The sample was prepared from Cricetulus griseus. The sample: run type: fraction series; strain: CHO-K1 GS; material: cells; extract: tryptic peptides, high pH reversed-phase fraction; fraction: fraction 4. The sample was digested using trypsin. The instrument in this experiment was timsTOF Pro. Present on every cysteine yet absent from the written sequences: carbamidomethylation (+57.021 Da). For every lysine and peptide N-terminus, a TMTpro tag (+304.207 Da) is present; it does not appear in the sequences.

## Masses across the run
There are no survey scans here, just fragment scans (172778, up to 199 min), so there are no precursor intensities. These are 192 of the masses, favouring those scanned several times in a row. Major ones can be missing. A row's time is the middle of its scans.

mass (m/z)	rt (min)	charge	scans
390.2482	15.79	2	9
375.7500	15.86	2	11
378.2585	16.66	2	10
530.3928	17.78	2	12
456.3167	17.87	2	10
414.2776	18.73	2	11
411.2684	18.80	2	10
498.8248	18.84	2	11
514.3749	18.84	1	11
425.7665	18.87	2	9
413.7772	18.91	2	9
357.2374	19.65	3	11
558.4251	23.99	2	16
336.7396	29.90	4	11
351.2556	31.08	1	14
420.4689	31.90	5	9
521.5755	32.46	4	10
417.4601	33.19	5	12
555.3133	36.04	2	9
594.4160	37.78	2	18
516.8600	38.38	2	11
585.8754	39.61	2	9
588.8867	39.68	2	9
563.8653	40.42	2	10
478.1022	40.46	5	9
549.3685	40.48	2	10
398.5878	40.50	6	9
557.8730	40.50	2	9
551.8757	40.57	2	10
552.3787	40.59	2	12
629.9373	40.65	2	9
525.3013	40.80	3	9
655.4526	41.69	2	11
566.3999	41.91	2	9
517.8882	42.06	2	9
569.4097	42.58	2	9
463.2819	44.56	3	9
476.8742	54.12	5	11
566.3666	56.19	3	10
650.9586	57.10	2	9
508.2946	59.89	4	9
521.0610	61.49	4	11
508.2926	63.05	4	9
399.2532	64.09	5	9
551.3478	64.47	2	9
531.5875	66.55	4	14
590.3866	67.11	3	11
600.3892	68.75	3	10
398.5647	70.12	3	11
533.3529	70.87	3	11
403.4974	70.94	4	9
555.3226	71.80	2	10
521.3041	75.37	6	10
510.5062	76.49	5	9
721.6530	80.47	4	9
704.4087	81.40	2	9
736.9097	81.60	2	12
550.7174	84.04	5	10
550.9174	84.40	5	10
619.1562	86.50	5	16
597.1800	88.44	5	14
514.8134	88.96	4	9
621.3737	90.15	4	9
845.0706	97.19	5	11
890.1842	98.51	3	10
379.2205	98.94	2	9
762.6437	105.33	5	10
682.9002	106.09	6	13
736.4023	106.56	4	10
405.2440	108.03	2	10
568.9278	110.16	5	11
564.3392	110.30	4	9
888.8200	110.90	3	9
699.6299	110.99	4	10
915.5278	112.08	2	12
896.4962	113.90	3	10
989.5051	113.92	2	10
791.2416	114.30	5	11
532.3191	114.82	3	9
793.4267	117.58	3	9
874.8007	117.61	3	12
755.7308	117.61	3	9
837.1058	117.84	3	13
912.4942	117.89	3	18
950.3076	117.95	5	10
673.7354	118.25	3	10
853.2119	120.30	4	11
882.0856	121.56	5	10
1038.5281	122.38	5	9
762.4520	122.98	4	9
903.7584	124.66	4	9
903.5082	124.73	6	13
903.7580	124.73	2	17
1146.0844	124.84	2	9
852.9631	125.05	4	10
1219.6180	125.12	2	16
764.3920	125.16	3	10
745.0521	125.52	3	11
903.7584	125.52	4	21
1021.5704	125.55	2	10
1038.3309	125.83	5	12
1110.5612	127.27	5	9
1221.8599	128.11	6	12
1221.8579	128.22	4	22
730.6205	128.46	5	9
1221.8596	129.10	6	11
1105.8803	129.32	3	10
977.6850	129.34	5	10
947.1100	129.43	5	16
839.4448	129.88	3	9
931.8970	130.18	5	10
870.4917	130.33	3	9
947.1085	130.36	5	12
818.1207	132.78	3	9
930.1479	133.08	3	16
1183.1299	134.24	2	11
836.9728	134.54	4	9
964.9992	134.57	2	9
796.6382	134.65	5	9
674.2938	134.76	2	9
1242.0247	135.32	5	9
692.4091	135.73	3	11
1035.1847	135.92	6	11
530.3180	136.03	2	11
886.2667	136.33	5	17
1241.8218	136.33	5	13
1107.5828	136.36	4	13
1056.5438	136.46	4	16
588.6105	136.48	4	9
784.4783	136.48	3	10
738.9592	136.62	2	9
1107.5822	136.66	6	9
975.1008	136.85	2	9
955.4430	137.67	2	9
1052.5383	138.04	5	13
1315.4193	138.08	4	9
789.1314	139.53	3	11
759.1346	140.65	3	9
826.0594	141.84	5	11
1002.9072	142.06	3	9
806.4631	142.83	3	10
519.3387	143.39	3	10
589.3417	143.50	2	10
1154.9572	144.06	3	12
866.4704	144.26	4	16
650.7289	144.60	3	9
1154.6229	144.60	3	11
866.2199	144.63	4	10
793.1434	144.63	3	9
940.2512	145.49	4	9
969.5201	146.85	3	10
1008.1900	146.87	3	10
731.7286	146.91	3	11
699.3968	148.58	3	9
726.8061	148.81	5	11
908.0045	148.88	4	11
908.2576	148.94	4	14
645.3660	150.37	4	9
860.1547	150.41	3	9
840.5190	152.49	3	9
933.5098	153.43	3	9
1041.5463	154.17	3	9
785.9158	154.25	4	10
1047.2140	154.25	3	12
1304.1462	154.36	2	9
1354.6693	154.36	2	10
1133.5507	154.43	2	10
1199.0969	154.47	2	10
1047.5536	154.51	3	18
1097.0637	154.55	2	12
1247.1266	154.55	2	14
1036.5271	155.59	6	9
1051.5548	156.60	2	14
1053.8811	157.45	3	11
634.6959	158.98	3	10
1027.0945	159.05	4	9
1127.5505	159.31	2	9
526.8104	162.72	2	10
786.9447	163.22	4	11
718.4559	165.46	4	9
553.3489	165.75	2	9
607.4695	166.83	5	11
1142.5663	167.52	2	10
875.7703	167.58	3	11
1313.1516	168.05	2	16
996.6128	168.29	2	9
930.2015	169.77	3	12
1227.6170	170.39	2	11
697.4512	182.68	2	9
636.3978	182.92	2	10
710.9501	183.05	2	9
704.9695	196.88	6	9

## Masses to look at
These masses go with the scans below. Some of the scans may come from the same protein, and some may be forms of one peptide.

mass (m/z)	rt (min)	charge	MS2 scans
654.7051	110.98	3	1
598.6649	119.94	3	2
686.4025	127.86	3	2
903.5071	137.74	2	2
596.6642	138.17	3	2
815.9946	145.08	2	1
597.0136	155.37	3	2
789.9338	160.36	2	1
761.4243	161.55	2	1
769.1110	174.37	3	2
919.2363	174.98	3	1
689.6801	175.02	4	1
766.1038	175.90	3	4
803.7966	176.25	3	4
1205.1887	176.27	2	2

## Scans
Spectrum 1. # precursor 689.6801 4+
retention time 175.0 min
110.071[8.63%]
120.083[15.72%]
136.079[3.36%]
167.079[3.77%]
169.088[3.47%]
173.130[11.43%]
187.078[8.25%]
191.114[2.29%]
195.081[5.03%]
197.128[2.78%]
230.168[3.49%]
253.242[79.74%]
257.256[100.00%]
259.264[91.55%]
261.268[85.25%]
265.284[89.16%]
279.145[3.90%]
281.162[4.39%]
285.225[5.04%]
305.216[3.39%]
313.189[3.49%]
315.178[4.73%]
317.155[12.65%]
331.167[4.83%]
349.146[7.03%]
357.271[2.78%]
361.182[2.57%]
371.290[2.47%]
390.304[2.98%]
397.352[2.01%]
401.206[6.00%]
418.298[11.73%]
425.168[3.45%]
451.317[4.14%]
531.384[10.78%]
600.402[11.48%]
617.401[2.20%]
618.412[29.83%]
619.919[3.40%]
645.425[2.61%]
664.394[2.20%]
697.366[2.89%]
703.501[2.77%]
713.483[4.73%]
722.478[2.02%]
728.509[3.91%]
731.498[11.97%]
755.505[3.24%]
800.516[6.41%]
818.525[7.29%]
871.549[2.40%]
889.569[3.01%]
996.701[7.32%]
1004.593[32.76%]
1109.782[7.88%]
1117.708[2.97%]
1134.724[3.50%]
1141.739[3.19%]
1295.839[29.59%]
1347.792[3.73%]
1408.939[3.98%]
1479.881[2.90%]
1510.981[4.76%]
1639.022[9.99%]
Fragment assignments:
451.317	y1
996.701	y3
1109.782	y4
619.919	y5^2+
1295.839	y6
1408.939	y7
755.505	y8^2+
1639.022	y9
418.298	b1
531.384	b2
618.412	b3
731.498	b4
818.525	b5
889.569	b6
1004.593	b7
1347.792	b10
600.402	b3-H2O
713.483	b4-H2O
800.516	b5-H2O
871.549	b6-H2O
390.304	a1
703.501	a4
305.216	cleaved tag
Proposed sequence: ILSISADIETIGEILKK (firm, 99%)
From: Heterogeneous nuclear ribonucleoprotein K (Hnrnpk, A0A8C2MJP9)

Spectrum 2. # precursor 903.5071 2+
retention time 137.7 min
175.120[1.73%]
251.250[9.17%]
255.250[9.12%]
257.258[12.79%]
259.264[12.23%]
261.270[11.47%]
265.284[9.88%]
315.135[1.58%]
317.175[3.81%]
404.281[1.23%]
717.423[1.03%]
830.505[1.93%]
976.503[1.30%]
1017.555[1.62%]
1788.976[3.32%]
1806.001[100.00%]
Fragment assignments:
175.120	y1
976.503	y8
404.281	b1
717.423	b4
830.505	b5
1806.001	p
Proposed sequence: VNQAIWLLCTGAR (good, 90%)
From: Small ribosomal subunit protein uS7 (Rps5, A0A061HTF9)

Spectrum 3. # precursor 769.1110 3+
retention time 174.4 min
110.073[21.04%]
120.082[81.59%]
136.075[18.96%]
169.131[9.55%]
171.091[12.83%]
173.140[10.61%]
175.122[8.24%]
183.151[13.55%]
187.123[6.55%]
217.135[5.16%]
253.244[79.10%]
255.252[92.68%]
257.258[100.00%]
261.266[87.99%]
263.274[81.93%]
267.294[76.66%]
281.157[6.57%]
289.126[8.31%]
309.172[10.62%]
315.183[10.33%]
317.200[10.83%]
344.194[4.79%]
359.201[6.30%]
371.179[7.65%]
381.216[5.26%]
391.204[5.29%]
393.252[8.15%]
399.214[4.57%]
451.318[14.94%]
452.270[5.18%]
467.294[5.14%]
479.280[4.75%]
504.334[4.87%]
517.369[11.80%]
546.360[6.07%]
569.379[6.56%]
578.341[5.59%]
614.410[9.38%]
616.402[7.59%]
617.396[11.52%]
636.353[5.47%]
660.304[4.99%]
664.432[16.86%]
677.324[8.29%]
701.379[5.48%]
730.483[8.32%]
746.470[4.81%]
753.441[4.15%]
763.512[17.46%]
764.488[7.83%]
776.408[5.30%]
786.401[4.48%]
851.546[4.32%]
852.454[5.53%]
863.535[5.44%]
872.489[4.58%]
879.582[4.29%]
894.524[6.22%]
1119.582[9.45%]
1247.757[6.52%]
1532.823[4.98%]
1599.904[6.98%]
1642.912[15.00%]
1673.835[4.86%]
Fragment assignments:
175.122	y1
677.324	y5
776.408	y6
1119.582	y9
546.360	b2
617.396	b3
730.483	b4
660.304	y5-NH3
120.082	F immonium
Proposed sequence: QLAILTELPFVVPFEER (good, 90%)
From: Ubiquitin-protein ligase E3C (Ube3c, A0A8C2LZX2)

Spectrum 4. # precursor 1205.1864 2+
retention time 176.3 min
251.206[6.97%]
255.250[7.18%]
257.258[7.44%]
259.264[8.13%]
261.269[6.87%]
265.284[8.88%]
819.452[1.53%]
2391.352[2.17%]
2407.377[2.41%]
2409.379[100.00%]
Fragment assignments:
819.452	b5
2409.379	p
Proposed sequence: LTGENPLQVLVNAIINSGPR (tentative, 60%) or something unlisted (tentative, 40%)
From: Small ribosomal subunit protein uS7 (Rps5, A0A061HTF9), if the peptide is right

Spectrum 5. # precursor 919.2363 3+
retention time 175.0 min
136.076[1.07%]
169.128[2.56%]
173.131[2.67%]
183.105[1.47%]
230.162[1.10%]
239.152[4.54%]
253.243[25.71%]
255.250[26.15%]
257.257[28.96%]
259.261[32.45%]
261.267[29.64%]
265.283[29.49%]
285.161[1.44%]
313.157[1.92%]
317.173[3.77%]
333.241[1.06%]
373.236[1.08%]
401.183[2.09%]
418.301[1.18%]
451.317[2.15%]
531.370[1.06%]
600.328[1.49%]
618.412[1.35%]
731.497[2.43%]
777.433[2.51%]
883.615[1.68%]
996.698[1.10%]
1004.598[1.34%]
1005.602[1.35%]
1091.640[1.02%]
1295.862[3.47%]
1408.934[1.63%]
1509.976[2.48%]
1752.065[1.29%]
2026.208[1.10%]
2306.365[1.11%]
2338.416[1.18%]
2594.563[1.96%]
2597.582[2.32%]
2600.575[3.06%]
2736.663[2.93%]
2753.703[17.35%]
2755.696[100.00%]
Same neutral mass as scan 1, in a different charge state and at about the same time. The peaks in common include that scan's b1, b3, b4, b7, y1, y3, y6 and y7.
Fragment assignments:
451.317	y1
883.615	y2
996.698	y3
1295.862	y6
1408.934	y7
1509.976	y8
2338.416	y16
418.301	b1
618.412	b3
731.497	b4
1004.598	b7
2755.696	p
1005.602	b7 13C
Proposed sequence: ILSISADIETIGEILKK (good, 90%)
From: Heterogeneous nuclear ribonucleoprotein K (Hnrnpk, A0A8C2MJP9)

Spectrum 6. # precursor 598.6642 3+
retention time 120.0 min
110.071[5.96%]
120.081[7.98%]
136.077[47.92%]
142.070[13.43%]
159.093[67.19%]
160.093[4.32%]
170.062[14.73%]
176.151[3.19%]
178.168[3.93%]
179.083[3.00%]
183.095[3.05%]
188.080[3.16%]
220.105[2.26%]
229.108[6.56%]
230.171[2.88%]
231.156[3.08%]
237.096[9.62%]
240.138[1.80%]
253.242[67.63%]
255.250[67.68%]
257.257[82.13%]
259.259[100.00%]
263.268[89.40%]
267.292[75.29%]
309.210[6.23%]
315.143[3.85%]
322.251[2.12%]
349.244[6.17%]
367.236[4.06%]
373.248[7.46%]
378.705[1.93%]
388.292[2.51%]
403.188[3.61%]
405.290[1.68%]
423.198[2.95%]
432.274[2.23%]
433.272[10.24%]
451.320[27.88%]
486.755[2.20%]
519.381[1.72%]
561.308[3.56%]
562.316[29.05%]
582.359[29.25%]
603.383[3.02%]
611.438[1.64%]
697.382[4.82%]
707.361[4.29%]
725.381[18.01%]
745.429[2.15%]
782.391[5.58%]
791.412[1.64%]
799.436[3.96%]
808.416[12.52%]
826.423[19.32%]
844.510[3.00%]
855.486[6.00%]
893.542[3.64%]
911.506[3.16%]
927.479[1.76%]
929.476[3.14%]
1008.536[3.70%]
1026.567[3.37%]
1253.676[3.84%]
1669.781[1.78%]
Fragment assignments:
451.320	y1
582.359	y2
855.486	y4
433.272	b1
562.316	b2
725.381	b3
826.423	b4
707.361	b3-H2O
808.416	b4-H2O
1008.536	b6-H2O
697.382	a3
136.077	Y immonium
159.093	W immonium
Proposed sequence: QEYTLSWMK (good, 95%)
From: NAD-dependent protein deacetylase (Sirt2, A0A8C2MXH6)

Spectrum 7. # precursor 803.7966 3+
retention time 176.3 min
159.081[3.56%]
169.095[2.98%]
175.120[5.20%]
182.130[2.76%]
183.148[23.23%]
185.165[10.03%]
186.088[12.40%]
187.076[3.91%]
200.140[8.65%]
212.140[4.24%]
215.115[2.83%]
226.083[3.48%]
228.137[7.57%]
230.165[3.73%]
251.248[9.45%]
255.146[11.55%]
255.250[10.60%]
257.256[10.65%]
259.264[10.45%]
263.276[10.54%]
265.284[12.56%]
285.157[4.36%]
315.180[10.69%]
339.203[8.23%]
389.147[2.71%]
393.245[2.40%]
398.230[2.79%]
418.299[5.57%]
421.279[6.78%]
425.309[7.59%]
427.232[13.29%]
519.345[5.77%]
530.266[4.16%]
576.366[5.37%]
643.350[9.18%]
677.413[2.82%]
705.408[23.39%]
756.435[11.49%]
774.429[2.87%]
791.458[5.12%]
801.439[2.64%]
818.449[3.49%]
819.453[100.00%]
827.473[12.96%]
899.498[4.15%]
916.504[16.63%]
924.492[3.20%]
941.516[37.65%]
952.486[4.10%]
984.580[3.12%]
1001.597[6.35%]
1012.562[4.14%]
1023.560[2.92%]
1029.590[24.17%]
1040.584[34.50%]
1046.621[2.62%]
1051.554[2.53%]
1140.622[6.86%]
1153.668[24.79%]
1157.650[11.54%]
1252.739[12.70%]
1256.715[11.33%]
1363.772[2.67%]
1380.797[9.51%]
Fragment assignments:
175.120	y1
530.266	y5
643.350	y6
756.435	y7
827.473	y8
941.516	y9
1040.584	y10
1153.668	y11
1252.739	y12
1380.797	y13
418.299	b1
519.345	b2
576.366	b3
705.408	b4
819.453	b5
916.504	b6
1029.590	b7
1157.650	b8
1256.715	b9
255.146	y2-NH3
924.492	y9-NH3
1023.560	y10-NH3
1363.772	y13-NH3
801.439	b5-H2O
1012.562	b7-NH3
1140.622	b8-NH3
677.413	a4
791.458	a5
1001.597	a7
186.088	NA internal
285.157	VNA internal
339.203	PLQ internal
Proposed sequence: LTGENPLQVLVNAIINSGPR (firm, 99%)
From: Small ribosomal subunit protein uS7 (Rps5, A0A061HTF9)

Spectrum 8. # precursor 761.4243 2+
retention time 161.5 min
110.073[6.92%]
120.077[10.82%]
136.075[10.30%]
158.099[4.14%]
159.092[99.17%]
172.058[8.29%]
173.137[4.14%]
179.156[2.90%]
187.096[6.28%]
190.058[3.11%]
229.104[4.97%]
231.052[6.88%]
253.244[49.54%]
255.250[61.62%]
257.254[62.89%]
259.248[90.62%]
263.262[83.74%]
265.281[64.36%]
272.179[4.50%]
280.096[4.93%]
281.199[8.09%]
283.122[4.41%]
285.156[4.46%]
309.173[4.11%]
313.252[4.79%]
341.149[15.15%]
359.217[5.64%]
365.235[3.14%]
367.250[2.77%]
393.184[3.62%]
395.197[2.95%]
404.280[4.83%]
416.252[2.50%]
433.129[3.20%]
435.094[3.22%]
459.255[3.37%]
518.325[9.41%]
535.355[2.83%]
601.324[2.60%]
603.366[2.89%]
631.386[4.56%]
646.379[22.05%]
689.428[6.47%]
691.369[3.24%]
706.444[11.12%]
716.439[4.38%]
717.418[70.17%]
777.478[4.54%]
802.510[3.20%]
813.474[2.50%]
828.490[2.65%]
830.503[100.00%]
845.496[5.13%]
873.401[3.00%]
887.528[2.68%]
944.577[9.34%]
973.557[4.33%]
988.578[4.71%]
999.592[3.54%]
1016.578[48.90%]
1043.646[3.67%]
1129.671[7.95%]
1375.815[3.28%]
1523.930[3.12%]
Relative to scan 2, the neutral mass is about 284.17 Da lighter. Recurring here: that scan's b1, b4 and b5.
Fragment assignments:
280.096	y2
393.184	y3
404.280	b1
518.325	b2
646.379	b3
717.418	b4
830.503	b5
1016.578	b6
1129.671	b7
813.474	b5-NH3
689.428	a4
802.510	a5
159.092	W immonium
Proposed sequence: VNQAIWLLCT (firm, 99%)
From: Small ribosomal subunit protein uS7 (Rps5, A0A061HTF9)

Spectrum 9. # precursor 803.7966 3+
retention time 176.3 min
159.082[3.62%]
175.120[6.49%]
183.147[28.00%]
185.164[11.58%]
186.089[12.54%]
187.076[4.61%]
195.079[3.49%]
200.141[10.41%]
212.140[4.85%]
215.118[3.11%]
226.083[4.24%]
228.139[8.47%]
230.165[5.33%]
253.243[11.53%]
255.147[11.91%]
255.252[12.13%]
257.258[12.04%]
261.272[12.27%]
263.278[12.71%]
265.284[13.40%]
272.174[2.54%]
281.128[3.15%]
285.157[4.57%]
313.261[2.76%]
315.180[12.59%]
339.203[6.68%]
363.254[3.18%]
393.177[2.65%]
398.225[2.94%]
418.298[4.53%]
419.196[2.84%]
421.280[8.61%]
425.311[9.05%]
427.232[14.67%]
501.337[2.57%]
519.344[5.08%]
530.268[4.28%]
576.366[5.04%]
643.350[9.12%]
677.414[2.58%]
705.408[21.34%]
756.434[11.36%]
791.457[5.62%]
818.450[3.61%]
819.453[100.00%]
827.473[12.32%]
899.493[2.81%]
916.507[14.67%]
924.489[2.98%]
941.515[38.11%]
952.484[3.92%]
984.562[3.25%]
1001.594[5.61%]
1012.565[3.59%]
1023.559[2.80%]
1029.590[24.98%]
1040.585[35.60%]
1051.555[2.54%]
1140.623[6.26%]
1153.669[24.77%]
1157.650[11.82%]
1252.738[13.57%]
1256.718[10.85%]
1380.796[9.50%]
The same precursor as scan 7 and at about the same time. Recurring here: scan 7's y6, y7, y8, y9, y10, y11, y12 and y13.
Fragment assignments:
175.120	y1
272.174	y2
530.268	y5
643.350	y6
756.434	y7
827.473	y8
941.515	y9
1040.585	y10
1153.669	y11
1252.738	y12
1380.796	y13
418.298	b1
519.344	b2
576.366	b3
705.408	b4
819.453	b5
916.507	b6
1029.590	b7
1157.650	b8
1256.718	b9
255.147	y2-NH3
924.489	y9-NH3
1023.559	y10-NH3
501.337	b2-H2O
1012.565	b7-NH3
1140.623	b8-NH3
677.414	a4
791.457	a5
1001.594	a7
186.089	NA internal
285.157	VNA internal
339.203	PLQ internal
Proposed sequence: LTGENPLQVLVNAIINSGPR (firm, 99%)
From: Small ribosomal subunit protein uS7 (Rps5, A0A061HTF9)

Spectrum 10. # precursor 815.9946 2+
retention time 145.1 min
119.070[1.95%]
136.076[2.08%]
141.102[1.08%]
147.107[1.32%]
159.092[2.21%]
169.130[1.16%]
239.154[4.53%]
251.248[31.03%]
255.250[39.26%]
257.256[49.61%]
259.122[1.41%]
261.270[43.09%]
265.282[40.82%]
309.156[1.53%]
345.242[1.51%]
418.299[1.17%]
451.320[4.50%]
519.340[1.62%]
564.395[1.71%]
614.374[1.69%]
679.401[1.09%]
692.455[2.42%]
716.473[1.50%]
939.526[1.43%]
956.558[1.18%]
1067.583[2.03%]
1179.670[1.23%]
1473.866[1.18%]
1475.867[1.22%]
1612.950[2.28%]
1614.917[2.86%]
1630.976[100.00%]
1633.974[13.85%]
Fragment assignments:
451.320	y1
564.395	y2
692.455	y3
418.299	b1
519.340	b2
939.526	b5
1067.583	b6
1630.976	p
Proposed sequence: LTCLFQIK (good, 90%)
From: Ubiquitin-protein ligase E3C (Ube3c, A0A8C2LZX2)

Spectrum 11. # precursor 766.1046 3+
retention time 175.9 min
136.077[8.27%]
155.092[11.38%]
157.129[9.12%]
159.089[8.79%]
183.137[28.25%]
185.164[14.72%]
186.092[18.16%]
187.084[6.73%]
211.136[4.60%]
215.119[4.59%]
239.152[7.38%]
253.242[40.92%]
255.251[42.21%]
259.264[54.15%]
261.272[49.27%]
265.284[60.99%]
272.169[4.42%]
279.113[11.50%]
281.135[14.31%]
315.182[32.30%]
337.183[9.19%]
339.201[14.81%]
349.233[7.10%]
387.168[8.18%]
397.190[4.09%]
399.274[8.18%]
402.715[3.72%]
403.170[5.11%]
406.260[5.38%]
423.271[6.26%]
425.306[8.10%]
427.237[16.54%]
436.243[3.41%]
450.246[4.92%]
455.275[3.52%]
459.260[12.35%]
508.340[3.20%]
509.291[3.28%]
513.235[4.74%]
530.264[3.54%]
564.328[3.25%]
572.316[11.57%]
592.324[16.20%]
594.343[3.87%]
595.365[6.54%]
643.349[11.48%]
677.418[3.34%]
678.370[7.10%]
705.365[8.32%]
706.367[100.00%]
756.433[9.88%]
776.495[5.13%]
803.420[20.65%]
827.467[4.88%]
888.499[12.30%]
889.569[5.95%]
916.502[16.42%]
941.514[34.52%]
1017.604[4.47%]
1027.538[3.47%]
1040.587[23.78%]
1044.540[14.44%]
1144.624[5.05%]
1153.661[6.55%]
Against scan 7, the neutral mass is about 113.08 Da lighter. Shared peaks include that scan's y5, y6, y7, y8, y9, y10 and y11. Moved by the same mass: scan 7's b2 to 406.260 (b1 here), b4 to 592.324 (b3 here), b5 to 706.367 (b4 here), b6 to 803.420 (b5 here), b7 to 916.502 (b6 here).
Fragment assignments:
272.169	y2
530.264	y5
643.349	y6
756.433	y7
827.467	y8
941.514	y9
1040.587	y10
1153.661	y11
406.260	b1
592.324	b3
706.367	b4
803.420	b5
916.502	b6
513.235	y5-NH3
1027.538	b7-NH3
564.328	a3
678.370	a4
339.201	PLQ internal
Proposed sequence: TGENPLQVLVNAIINSGPR (firm, 99%)
From: Small ribosomal subunit protein uS7 (Rps5, A0A061HTF9)

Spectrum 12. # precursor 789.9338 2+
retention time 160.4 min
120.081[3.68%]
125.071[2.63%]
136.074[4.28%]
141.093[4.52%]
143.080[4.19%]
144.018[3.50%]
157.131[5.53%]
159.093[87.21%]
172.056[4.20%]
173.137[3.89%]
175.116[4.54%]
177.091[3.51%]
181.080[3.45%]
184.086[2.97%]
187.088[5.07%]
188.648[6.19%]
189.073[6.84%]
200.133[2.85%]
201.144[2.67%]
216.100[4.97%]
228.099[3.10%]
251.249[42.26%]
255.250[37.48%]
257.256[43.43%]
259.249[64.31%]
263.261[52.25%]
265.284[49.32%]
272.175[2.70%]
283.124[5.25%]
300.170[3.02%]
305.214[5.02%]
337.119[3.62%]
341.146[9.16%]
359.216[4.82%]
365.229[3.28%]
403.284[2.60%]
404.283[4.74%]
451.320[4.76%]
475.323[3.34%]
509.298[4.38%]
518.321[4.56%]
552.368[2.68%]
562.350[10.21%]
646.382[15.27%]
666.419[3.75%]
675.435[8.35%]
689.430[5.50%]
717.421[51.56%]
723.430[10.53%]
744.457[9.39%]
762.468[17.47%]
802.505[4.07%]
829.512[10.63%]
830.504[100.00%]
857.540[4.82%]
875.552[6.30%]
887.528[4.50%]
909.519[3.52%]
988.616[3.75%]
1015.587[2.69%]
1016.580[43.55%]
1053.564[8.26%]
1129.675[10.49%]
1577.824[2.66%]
Against scan 8, the neutral mass is about 57.02 Da heavier. Shared peaks include scan 8's b1, b2, b3, b4, b5, b6 and b7. Shifted by that mass: scan 8's y2 to 337.119 (y3 here).
Fragment assignments:
337.119	y3
404.283	b1
518.321	b2
646.382	b3
717.421	b4
830.504	b5
1016.580	b6
1129.675	b7
689.430	a4
802.505	a5
159.093	W immonium
305.214	cleaved tag
Proposed sequence: VNQAIWLLCTG (firm, 99%)
From: Small ribosomal subunit protein uS7 (Rps5, A0A061HTF9)

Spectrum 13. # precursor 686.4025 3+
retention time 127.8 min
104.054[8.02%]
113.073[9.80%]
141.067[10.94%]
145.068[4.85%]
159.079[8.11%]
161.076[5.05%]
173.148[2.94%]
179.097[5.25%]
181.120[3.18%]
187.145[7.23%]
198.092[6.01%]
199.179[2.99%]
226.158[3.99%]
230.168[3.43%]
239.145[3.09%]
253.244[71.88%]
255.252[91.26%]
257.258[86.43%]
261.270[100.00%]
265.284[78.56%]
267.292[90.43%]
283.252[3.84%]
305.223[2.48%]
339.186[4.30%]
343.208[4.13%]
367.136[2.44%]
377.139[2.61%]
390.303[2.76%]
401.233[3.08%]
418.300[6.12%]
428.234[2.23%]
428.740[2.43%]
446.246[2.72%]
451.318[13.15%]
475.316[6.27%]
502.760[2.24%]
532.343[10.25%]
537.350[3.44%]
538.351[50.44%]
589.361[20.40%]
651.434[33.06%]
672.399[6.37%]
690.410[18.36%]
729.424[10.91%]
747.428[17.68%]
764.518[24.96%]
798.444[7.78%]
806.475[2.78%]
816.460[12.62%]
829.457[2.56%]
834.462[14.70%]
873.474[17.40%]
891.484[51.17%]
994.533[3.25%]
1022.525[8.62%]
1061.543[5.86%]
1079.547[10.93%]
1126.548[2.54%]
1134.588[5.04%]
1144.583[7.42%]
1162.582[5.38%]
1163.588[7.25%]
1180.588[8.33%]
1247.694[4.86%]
Fragment assignments: -
Proposed sequence: not identified

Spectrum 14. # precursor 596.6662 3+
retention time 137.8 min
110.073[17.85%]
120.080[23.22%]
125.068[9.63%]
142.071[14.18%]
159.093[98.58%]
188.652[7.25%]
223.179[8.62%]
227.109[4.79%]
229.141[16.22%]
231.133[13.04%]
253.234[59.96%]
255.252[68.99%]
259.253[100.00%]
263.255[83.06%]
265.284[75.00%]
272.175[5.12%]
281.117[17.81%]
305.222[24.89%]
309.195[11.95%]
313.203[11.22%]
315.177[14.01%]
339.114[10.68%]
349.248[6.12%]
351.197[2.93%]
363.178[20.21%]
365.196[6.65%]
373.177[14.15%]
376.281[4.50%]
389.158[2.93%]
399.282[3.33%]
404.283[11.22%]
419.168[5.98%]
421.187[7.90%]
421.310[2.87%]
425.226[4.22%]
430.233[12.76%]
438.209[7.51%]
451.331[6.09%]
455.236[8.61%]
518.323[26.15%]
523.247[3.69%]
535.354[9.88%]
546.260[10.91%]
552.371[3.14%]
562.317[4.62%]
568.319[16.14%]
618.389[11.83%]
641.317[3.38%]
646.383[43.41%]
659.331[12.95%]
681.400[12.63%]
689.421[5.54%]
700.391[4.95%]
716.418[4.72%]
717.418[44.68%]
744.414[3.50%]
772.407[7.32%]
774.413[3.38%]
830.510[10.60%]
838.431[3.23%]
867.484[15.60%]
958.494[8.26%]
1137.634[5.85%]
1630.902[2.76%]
Compared with scan 2, this peptide measures about 18.02 Da lighter. Recurring here: that scan's b1, b4 and b5. Moved by the same mass: that scan's y8 to 958.494.
Fragment assignments:
659.331	y6
772.407	y7
958.494	y8
404.283	b1
518.323	b2
646.383	b3
717.418	b4
830.510	b5
641.317	y6-H2O
700.391	b4-NH3
376.281	a1
618.389	a3
689.421	a4
159.093	W immonium
Proposed sequence: VNQAIWLLCT(-h2o)GAR (good, 85%) or something unlisted (speculative, 15%)
From: Small ribosomal subunit protein uS7 (Rps5, A0A061HTF9)

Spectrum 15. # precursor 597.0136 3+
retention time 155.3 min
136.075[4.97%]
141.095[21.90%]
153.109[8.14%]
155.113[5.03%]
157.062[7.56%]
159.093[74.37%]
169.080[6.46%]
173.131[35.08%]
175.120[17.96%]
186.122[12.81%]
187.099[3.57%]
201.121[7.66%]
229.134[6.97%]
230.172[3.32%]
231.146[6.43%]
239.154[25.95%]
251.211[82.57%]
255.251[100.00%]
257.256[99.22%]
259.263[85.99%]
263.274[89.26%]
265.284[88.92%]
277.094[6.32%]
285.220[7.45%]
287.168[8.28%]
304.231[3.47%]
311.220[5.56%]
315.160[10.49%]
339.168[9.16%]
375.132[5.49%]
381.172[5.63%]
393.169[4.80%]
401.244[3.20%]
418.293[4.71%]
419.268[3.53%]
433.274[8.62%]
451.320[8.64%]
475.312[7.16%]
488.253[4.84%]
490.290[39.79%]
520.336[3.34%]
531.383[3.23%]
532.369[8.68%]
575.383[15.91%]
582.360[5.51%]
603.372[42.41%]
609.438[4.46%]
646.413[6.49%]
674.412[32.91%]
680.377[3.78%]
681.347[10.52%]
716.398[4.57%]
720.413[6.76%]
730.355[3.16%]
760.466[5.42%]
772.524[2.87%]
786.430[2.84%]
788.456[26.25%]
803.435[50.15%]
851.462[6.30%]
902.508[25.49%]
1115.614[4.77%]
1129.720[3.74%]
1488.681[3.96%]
Fragment assignments:
175.120	y1
716.398	y5
803.435	y6
902.508	y7
1115.614	y9
433.274	b1
490.290	b2
603.372	b3
674.412	b4
788.456	b5
229.134	y3-NH3^2+
575.383	a3
646.413	a4
159.093	W immonium
Proposed sequence: QGLANVVSLEWLR (firm, 99%)
From: Ubiquitin-protein ligase E3C (Ube3c, A0A8C2LZX2)

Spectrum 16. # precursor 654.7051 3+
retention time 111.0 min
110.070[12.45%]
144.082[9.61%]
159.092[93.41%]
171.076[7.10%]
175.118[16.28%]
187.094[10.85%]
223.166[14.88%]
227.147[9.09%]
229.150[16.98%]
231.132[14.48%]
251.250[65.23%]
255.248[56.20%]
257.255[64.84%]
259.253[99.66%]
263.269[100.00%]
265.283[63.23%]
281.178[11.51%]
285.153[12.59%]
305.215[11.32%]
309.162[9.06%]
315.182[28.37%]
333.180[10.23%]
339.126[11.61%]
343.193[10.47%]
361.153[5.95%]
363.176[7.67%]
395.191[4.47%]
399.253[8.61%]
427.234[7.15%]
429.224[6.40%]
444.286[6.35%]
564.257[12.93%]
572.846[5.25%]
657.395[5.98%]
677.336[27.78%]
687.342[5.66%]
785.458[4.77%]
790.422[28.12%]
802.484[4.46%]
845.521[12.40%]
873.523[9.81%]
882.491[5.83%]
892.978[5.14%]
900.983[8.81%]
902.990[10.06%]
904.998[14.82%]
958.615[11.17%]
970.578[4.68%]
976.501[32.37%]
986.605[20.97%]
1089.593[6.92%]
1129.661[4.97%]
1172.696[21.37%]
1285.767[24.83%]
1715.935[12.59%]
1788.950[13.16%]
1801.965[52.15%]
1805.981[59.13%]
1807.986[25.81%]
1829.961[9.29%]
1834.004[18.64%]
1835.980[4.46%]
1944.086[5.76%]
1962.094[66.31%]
Relative to scan 2, this peptide measures about 156.09 Da heavier. The peaks in common include that scan's y1 and y8. Moved by the same mass: scan 2's b4 to 873.523 (b5 here), b5 to 986.605 (b6 here).
Fragment assignments:
175.118	y1
564.257	y5
677.336	y6
790.422	y7
976.501	y8
1089.593	y9
802.484	b4
873.523	b5
986.605	b6
1172.696	b7
1285.767	b8
657.395	b3-NH3
785.458	b4-NH3
845.521	a5
958.615	a6
1962.094	p
159.092	W immonium
305.215	cleaved tag
Proposed sequence: RVNQAIWLLCTGAR (firm, 99%)
From: Small ribosomal subunit protein uS7 (Rps5, A0A061HTF9)

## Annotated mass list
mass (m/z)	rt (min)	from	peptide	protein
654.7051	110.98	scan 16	RVNQAIWLLCTGAR	Rps5
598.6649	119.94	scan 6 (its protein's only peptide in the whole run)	QEYTLSWMK	Sirt2 (rests on one peptide)
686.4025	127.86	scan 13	unknown	-
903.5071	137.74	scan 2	VNQAIWLLCTGAR	Rps5
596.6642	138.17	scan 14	VNQAIWLLCT(-h2o)GAR	Rps5
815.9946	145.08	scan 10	LTCLFQIK	Ube3c
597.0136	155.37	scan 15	QGLANVVSLEWLR	Ube3c
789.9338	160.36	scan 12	VNQAIWLLCTG	Rps5
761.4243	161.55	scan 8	VNQAIWLLCT	Rps5
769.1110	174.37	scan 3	QLAILTELPFVVPFEER	Ube3c
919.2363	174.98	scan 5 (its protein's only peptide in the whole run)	ILSISADIETIGEILKK	Hnrnpk (rests on one peptide)
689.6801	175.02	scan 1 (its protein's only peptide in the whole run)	ILSISADIETIGEILKK	Hnrnpk (rests on one peptide)
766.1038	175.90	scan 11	TGENPLQVLVNAIINSGPR	Rps5
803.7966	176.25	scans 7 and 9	LTGENPLQVLVNAIINSGPR	Rps5
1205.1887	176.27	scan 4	LTGENPLQVLVNAIINSGPR (uncertain)	Rps5, if the peptide is right

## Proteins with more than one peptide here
- Scans 2, 7, 8, 9, 11, 12, 14 and 16: 6 peptides of Small ribosomal subunit protein uS7 (Rps5, A0A061HTF9). These scans cover residues 103-122 and 146-159 of its 204 residues. Scan 4 may belong here too.
- Scans 3, 10 and 15: 3 peptides of Ubiquitin-protein ligase E3C (Ube3c, A0A8C2LZX2). These scans cover residues 138-145, 682-698 and 941-953 of its 1083 residues.